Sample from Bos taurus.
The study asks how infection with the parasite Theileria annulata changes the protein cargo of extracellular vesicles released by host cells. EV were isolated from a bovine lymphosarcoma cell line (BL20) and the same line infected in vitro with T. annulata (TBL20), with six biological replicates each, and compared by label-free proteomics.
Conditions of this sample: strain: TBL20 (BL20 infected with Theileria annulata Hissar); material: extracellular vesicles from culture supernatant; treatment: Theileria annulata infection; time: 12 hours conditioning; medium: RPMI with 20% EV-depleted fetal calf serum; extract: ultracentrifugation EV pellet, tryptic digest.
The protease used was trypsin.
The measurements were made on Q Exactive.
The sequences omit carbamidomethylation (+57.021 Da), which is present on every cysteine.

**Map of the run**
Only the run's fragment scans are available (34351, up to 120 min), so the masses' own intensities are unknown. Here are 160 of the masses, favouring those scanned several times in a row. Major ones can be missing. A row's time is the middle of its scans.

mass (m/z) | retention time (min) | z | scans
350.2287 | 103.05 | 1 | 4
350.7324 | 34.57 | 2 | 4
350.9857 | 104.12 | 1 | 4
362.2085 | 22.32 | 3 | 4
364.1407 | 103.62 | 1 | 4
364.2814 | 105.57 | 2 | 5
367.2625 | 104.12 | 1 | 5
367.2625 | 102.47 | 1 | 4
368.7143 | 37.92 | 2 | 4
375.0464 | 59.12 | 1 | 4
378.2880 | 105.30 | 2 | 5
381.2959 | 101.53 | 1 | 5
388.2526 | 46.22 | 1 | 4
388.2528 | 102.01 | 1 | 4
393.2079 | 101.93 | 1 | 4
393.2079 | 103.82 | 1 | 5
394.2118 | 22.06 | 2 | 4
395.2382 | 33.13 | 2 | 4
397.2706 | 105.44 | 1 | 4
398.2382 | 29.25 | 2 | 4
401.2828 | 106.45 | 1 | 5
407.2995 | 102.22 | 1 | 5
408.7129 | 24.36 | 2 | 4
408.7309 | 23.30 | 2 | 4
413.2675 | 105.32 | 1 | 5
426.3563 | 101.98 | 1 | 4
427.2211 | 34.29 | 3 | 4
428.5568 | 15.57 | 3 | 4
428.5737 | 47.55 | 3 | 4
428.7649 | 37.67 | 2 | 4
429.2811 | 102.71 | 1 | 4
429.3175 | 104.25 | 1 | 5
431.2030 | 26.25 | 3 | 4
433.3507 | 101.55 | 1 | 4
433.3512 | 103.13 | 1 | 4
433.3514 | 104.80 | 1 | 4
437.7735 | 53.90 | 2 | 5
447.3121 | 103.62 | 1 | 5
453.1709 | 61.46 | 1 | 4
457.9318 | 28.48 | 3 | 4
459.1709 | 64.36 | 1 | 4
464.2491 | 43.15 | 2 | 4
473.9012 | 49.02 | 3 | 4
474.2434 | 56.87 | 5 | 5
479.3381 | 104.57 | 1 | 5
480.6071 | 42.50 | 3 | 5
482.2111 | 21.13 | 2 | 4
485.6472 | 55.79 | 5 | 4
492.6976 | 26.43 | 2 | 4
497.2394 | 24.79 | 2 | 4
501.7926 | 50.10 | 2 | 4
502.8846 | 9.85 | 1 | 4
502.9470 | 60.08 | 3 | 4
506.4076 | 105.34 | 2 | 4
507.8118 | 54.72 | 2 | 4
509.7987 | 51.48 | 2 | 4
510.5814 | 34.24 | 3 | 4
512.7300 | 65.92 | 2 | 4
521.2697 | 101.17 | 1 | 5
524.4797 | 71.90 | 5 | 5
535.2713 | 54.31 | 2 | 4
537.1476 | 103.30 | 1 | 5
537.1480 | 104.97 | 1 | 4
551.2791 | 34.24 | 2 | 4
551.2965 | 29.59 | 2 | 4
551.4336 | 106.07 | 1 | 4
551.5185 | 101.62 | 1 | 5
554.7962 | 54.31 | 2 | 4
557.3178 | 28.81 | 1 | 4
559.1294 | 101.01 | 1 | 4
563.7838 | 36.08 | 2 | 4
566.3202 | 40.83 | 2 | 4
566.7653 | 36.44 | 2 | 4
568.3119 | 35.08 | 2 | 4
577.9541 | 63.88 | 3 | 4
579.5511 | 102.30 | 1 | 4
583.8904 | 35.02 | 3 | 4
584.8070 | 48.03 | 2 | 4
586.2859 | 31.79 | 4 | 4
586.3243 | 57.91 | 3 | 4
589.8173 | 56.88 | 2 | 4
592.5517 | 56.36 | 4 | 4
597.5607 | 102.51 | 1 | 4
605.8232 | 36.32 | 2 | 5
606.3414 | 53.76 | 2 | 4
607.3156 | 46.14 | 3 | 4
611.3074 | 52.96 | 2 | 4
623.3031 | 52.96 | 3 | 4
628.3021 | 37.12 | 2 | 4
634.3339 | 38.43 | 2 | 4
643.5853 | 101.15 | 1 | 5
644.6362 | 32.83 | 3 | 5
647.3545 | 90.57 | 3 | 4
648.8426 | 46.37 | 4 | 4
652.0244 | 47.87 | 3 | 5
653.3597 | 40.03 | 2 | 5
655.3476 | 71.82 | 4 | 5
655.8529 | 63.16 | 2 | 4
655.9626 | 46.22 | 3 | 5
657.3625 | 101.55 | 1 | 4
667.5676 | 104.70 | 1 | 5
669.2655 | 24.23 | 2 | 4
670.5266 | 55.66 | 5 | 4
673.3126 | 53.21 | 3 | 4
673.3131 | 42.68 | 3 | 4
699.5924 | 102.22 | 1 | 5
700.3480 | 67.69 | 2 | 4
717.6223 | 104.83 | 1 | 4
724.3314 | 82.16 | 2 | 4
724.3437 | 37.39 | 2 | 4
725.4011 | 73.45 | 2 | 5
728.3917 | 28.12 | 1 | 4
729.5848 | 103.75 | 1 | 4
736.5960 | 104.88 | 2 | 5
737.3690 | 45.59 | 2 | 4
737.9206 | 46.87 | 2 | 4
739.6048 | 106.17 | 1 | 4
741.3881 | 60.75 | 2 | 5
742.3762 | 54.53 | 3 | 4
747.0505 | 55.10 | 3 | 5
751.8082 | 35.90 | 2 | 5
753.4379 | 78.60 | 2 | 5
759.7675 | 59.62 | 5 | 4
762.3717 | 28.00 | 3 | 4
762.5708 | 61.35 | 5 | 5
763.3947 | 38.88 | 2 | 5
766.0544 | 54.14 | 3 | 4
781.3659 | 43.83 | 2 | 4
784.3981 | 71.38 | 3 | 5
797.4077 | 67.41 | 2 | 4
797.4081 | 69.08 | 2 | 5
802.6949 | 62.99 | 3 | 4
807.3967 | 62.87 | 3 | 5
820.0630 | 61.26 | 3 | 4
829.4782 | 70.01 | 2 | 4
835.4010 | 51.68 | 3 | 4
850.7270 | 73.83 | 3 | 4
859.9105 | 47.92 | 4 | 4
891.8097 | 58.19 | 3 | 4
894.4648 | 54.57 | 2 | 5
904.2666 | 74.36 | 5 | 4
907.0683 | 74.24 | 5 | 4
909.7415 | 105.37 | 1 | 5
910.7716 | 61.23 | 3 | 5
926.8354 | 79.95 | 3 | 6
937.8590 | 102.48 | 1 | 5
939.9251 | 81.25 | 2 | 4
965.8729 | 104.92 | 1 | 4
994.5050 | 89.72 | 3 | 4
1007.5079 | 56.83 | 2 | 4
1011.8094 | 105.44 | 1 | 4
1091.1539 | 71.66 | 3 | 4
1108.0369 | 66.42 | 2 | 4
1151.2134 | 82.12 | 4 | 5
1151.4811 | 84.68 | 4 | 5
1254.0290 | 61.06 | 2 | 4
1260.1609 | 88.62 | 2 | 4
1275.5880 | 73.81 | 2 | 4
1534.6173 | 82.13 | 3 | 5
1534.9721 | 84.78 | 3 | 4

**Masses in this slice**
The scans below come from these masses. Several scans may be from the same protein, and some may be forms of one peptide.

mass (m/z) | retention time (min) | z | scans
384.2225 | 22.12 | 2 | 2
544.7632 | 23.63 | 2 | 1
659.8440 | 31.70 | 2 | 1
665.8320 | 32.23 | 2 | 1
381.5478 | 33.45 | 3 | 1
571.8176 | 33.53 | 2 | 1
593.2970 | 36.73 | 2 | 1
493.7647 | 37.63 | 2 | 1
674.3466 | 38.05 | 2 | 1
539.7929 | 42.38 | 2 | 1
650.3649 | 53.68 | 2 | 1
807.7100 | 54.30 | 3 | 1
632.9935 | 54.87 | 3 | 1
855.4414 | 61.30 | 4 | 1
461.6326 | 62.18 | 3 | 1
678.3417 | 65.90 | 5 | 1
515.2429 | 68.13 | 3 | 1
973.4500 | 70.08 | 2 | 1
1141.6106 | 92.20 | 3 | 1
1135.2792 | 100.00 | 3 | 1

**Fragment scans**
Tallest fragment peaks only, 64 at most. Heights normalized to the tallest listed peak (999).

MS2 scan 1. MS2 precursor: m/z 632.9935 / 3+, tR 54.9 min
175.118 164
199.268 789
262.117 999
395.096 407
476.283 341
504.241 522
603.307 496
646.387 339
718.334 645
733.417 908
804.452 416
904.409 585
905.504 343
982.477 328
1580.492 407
Call: TSQTLSLTCTASGLSLTR
Match confidence: highly likely, 90%
Peak assignments:
733.417 → y_7
804.452 → y_8
905.504 → y_9
476.283 → y_4
646.387 → y_6
175.118 → y_1
Likely interfering peptide: FNVWDVGGQDK, charge 2, m/z 632.80; its peaks: b_2 262.117, y_5 504.241, y_6 603.307, y_7 718.334, y_8 904.409

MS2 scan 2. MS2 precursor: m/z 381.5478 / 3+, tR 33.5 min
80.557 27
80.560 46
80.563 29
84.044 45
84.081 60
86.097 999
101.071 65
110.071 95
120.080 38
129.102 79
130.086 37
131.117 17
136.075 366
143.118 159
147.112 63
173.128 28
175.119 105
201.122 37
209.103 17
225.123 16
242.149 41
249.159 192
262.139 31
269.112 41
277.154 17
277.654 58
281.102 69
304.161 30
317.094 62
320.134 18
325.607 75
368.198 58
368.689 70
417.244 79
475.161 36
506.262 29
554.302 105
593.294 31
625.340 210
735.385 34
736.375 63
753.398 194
Call: IYIQAHIER
Match confidence: almost certain, 99%
Peak assignments:
86.097 → immonium L/I
136.075 → immonium Y
625.340 → y_5
753.398 → y_6
249.159 → a_2
175.119 → y_1
554.302 → y_4
110.071 → immonium H
417.244 → y_3
368.689 → y_6-NH3^2
101.071 → immonium Q
736.375 → y_6-NH3
368.198 → y_6-H2O^2
277.654 → y_4^2
84.044 → immonium E-H2O
242.149 → internal-IQ
735.385 → y_6-H2O
304.161 → y_2
209.103 → internal-AH
277.154 → b_2

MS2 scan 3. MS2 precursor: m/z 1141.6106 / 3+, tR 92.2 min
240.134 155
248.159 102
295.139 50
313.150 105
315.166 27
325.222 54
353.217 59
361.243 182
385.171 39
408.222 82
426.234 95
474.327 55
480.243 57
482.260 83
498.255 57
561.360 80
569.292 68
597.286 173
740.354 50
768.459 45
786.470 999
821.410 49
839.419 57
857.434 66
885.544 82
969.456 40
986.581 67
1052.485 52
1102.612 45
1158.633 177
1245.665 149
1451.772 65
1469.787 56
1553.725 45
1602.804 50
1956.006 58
Call: EATTLANGVLASLNLPAAIEDLSGDTVPQSILTK
Match confidence: highly likely, 90%
Peak assignments:
786.470 → y_7
361.243 → y_3
1158.633 → y_11
597.286 → internal-PAAIED
240.134 → internal-PAA
1245.665 → y_12
313.150 → internal-PQS
248.159 → y_2
426.234 → internal-TVPQ
482.260 → internal-PAAIE
885.544 → y_8
561.360 → y_5
569.292 → b_6-H2O
986.581 → y_9
857.434 → b_9
1451.772 → b_15-NH3
353.217 → internal-LPAA
839.419 → b_9-H2O
498.255 → b_5-H2O
474.327 → y_4
295.139 → internal-PQS-H2O
1602.804 → y_15
740.354 → b_8-H2O
768.459 → y_7-H2O
385.171 → b_4-H2O
315.166 → internal-SLN

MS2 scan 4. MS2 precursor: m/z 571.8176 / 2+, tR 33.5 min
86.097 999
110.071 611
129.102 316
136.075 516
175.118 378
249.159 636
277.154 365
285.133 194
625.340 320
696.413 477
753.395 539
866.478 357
The same neutral mass as scan 2, at another charge and at about the same time. The peaks in common include that scan's b_2, y_1, y_5 and y_6.
Call: IYIQAHIER
Match confidence: almost certain, 99%
Peak assignments:
86.097 → immonium L/I
249.159 → a_2
110.071 → immonium H
753.395 → y_6
136.075 → immonium Y
175.118 → y_1
277.154 → b_2
866.478 → y_7
625.340 → y_5

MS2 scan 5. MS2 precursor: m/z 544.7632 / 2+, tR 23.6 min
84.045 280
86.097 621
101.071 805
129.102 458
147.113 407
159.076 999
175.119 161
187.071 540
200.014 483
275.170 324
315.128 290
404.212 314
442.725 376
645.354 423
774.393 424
Call: DAQELQEGAK
Match confidence: almost certain, 99%
Peak assignments:
159.076 → a_2
101.071 → immonium Q
86.097 → immonium L/I
187.071 → b_2
129.102 → y_1-H2O
774.393 → y_7
645.354 → y_6
147.113 → y_1
442.725 → y_8-H2O^2
275.170 → y_3
404.212 → y_4
315.128 → b_3
84.045 → immonium E-H2O

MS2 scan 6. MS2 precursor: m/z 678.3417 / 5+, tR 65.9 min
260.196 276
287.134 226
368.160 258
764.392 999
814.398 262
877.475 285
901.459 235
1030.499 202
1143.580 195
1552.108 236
Call: TEALNHHNLLVCSVTDFYPGQINVRWFR selected as M+1
Match confidence: about even, 60%
Not ruled out: something else, about even, 40%
Peak assignments:
877.475 → y_6
1030.499 → b_9
1143.580 → b_10

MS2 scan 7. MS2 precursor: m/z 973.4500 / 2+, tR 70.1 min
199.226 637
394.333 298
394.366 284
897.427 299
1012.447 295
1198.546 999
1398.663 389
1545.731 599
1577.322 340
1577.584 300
Call: EDGVFSISVDNTCSLFR
Match confidence: highly likely, 90%
Peak assignments:
1198.546 → y_10
1545.731 → y_13
1398.663 → y_12
897.427 → y_7
1012.447 → y_8

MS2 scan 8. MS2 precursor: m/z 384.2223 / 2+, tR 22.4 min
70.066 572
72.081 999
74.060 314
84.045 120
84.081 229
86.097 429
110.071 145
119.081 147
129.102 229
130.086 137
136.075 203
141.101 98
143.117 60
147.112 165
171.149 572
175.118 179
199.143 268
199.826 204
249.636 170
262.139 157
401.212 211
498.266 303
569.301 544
Call: VVHLGDK
Match confidence: highly likely, 85%
Not ruled out: something else, less likely, 15%
Peak assignments:
72.081 → immonium V
171.149 → a_2
569.301 → y_5
86.097 → immonium L/I
199.143 → b_2
129.102 → y_1-H2O
84.081 → immonium K-NH3
147.112 → y_1
262.139 → y_2
110.071 → immonium H
130.086 → y_1-NH3

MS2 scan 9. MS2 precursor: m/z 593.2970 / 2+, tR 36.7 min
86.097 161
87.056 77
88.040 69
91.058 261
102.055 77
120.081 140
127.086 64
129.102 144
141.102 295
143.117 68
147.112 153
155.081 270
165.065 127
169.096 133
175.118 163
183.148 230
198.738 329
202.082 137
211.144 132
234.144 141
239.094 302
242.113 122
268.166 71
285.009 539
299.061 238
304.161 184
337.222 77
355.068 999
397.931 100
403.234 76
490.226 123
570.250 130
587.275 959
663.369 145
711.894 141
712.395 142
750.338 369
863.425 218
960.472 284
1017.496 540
Call: APGPLYPGEER
Match confidence: almost certain, 99%
Peak assignments:
587.275 → y_5
1017.496 → y_9
750.338 → y_6
141.102 → a_2
960.472 → y_8
863.425 → y_7
304.161 → y_2
175.118 → y_1
86.097 → immonium L/I
169.096 → b_2
570.250 → y_5-NH3
490.226 → y_4
102.055 → immonium E
268.166 → internal-GPL

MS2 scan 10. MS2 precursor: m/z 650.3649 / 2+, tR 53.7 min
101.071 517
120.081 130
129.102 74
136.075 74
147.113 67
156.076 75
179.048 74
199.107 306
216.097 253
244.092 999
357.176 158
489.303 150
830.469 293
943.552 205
Call: QDILDKALQQK
Match confidence: highly likely, 90%
Peak assignments:
244.092 → b_2
101.071 → a_1
830.469 → y_7
216.097 → a_2
943.552 → y_8
357.176 → b_3
129.102 → y_1-H2O
147.113 → y_1

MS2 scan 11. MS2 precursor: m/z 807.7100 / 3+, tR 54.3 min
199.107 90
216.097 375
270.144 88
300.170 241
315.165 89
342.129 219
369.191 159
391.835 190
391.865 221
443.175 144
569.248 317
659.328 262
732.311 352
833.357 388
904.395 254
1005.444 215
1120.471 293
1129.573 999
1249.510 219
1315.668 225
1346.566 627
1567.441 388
Call: SQVSLSVSSVTPEDTATYYCAR
Match confidence: highly likely, 90%
Peak assignments:
1346.566 → y_11
833.357 → y_6
216.097 → b_2
732.311 → y_5
569.248 → y_4
1120.471 → y_9
904.395 → y_7
342.129 → internal-PED
1249.510 → y_10
1005.444 → y_8
443.175 → internal-TPED
199.107 → internal-TP
315.165 → b_3

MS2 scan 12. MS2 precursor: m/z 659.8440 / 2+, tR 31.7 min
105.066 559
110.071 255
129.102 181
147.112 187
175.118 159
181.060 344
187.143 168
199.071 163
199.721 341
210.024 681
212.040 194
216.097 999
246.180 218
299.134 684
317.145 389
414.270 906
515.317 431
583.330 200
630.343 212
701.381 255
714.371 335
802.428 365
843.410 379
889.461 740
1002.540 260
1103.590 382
Call: SQTLSTADTPAVK
Match confidence: almost certain, 99%
Peak assignments:
216.097 → b_2
414.270 → y_4
889.461 → y_9
299.134 → b_3-H2O
515.317 → y_5
317.145 → b_3
1103.590 → y_11
802.428 → y_8
1002.540 → y_10
701.381 → y_7
246.180 → y_2
630.343 → y_6
147.112 → y_1
129.102 → y_1-H2O
199.071 → b_2-NH3

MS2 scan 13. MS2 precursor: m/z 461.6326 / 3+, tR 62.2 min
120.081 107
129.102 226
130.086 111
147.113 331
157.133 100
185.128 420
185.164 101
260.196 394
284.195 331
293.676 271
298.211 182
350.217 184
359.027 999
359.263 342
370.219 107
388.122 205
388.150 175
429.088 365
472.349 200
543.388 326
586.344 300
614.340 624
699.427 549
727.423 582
Call: VNRPFLIAIVLK
Match confidence: almost certain, 99%
Peak assignments:
614.340 → b_5
727.423 → b_6
699.427 → a_6
185.128 → internal-IA
260.196 → y_2
359.263 → y_3
147.113 → y_1
284.195 → internal-AIV
543.388 → y_5
586.344 → a_5
129.102 → y_1-H2O
472.349 → y_4
298.211 → internal-LIA
130.086 → y_1-NH3
120.081 → immonium F
370.219 → b_3
157.133 → internal-IA-CO

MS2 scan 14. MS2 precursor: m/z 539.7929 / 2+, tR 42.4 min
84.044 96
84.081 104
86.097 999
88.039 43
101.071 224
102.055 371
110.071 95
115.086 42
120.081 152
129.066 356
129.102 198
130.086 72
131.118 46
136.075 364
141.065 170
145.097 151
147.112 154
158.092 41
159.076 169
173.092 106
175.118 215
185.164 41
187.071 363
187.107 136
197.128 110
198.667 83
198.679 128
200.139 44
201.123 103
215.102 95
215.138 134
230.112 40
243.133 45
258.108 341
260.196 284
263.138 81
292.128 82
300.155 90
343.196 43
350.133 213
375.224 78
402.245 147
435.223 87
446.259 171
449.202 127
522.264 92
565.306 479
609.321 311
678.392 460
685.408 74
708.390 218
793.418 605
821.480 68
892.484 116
Call: AGEIVYADIK
Match confidence: almost certain, 99%
Peak assignments:
86.097 → immonium L/I
102.055 → immonium E
136.075 → immonium Y
129.066 → b_2
258.108 → b_3
609.321 → y_5
260.196 → y_2
101.071 → a_2
708.390 → y_6
350.133 → internal-YAD
129.102 → y_1-H2O
446.259 → y_4
147.112 → y_1
449.202 → internal-VYAD
84.081 → immonium K-NH3
84.044 → immonium E-H2O
300.155 → internal-GEI
375.224 → y_3
130.086 → y_1-NH3
821.480 → y_7
88.039 → immonium D
230.112 → a_3

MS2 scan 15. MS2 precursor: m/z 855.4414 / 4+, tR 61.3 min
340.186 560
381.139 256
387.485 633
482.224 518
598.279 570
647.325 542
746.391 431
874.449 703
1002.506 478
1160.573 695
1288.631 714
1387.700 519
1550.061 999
Call: GNPELLPTAQHCITTGQVLVQSAQQVSTHFR selected as M+1
Match confidence: about even, 55%
Not ruled out: something else, about even, 45%
Peak assignments:
1288.631 → y_11
874.449 → y_7
1160.573 → y_10
340.186 → internal-PEL
647.325 → y_5
1387.700 → y_12
1002.506 → y_8
746.391 → y_6
381.139 → b_4-NH3

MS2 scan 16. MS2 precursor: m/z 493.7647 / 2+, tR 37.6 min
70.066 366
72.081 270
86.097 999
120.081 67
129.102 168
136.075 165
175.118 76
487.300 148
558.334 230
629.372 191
Call: EDLAALQAR
Match confidence: almost certain, 99%
Peak assignments:
86.097 → immonium L/I
558.334 → y_5
629.372 → y_6
487.300 → y_4
175.118 → y_1

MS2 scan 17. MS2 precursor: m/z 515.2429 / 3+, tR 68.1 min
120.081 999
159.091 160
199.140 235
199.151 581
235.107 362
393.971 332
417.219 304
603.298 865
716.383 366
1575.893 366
Call: DFTDTTFLWQNR
Match confidence: highly likely, 90%
Peak assignments:
120.081 → immonium F
603.298 → y_4
716.383 → y_5
235.107 → a_2
417.219 → y_3
159.091 → immonium W

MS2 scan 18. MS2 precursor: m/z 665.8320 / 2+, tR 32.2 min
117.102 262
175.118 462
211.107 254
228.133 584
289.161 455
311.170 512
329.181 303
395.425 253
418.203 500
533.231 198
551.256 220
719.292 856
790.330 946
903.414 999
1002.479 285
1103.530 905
Call: VQTVLAGEDQDR
Match confidence: almost certain, 99%
Peak assignments:
903.414 → y_8
790.330 → y_7
1103.530 → y_10
719.292 → y_6
228.133 → b_2
311.170 → b_3-H2O
418.203 → y_3
175.118 → y_1
329.181 → b_3
1002.479 → y_9
211.107 → b_2-NH3
533.231 → y_4

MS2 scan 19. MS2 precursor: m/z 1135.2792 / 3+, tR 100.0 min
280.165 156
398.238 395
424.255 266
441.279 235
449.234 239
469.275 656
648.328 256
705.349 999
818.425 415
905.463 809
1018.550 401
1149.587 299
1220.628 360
Call: ALAAAAPAQNIFFSPLSITVSLAMLSLGAQSNTK
Match confidence: highly likely, 90%
Peak assignments:
705.349 → y_7
905.463 → y_9
469.275 → b_6
1018.550 → y_10
398.238 → b_5
1220.628 → y_12
1149.587 → y_11
648.328 → y_6
449.234 → y_4
441.279 → a_6

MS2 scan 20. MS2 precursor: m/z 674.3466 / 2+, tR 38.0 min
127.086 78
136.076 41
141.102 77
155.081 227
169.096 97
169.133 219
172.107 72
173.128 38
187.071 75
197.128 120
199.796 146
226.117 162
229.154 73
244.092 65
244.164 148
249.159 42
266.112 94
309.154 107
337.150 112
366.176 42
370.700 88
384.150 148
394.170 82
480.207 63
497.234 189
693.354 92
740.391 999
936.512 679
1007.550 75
Call: GEGPAPVPNGDLPK
Match confidence: highly likely, 90%
Peak assignments:
740.391 → y_7
936.512 → y_9
155.081 → internal-GP
169.133 → internal-PV-CO
497.234 → internal-PNGDL
226.117 → internal-GPA
384.150 → internal-PNGD
244.164 → y_2
197.128 → internal-PV
169.096 → internal-PA
370.700 → y_7^2
394.170 → b_5-H2O
127.086 → internal-GP-CO
141.102 → internal-PA-CO
1007.550 → y_10
187.071 → b_2
244.092 → b_3

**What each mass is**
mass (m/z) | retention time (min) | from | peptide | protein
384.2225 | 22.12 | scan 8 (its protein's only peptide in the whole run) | VVHLGDK | XRN1 (rests on one peptide)
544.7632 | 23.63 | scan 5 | DAQELQEGAK | LOC510193 protein (A6QP86)
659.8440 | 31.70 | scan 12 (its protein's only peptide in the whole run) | SQTLSTADTPAVK | C5AR1 (rests on one peptide)
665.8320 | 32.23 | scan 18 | VQTVLAGEDQDR | LOC510193 protein (A6QP86)
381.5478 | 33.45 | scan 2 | IYIQAHIER | PRKCB
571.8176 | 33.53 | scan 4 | IYIQAHIER | PRKCB
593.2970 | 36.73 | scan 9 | APGPLYPGEER | SELPLG
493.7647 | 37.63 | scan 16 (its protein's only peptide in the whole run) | EDLAALQAR | EXT2 (rests on one peptide)
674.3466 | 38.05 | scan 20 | GEGPAPVPNGDLPK | SELPLG
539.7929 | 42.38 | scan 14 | AGEIVYADIK | C-type lectin like 1 (A6QQ73)
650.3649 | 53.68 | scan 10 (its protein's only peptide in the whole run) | QDILDKALQQK | CEP89 (rests on one peptide)
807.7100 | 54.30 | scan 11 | SQVSLSVSSVTPEDTATYYCAR | a variant or close relative of Ig-like domain-containing protein (G3MWT1)
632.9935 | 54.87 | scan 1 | TSQTLSLTCTASGLSLTR | Ig-like domain-containing protein (G3MWT1)
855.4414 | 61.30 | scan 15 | GNPELLPTAQHCITTGQVLVQSAQQVSTHFR selected as M+1 (uncertain) | LOC510193 protein (A6QP86), if the peptide is right
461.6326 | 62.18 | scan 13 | VNRPFLIAIVLK | SERPINA3-1
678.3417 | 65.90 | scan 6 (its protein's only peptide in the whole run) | TEALNHHNLLVCSVTDFYPGQINVRWFR selected as M+1 (uncertain) | BoLA-DQB, if the peptide is right (rests on one peptide)
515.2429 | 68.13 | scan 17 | DFTDTTFLWQNR | C-type lectin like 1 (A6QQ73)
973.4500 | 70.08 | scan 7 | EDGVFSISVDNTCSLFR | GMPS
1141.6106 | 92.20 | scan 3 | EATTLANGVLASLNLPAAIEDLSGDTVPQSILTK | PDCD6IP
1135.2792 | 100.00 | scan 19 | ALAAAAPAQNIFFSPLSITVSLAMLSLGAQSNTK | SERPINA5

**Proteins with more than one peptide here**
- Scans 1 and 11: 2 peptides of Ig-like domain-containing protein (G3MWT1) or of its close relatives.
- Scans 5 and 18: 2 peptides of LOC510193 protein (LOC510193, A6QP86). These scans cover residues 66-77 and 283-292 of its 321 residues. Scan 15 may belong here too.
- Scans 9 and 20: 2 peptides of Selectin P ligand (SELPLG, A0ABI0NQG6). These scans cover residues 31-41 and 388-401 of its 427 residues.
- Scans 14 and 17: 2 peptides of C-type lectin like 1 (LOC618591, A6QQ73). These scans cover residues 2-11 and 140-151 of its 215 residues.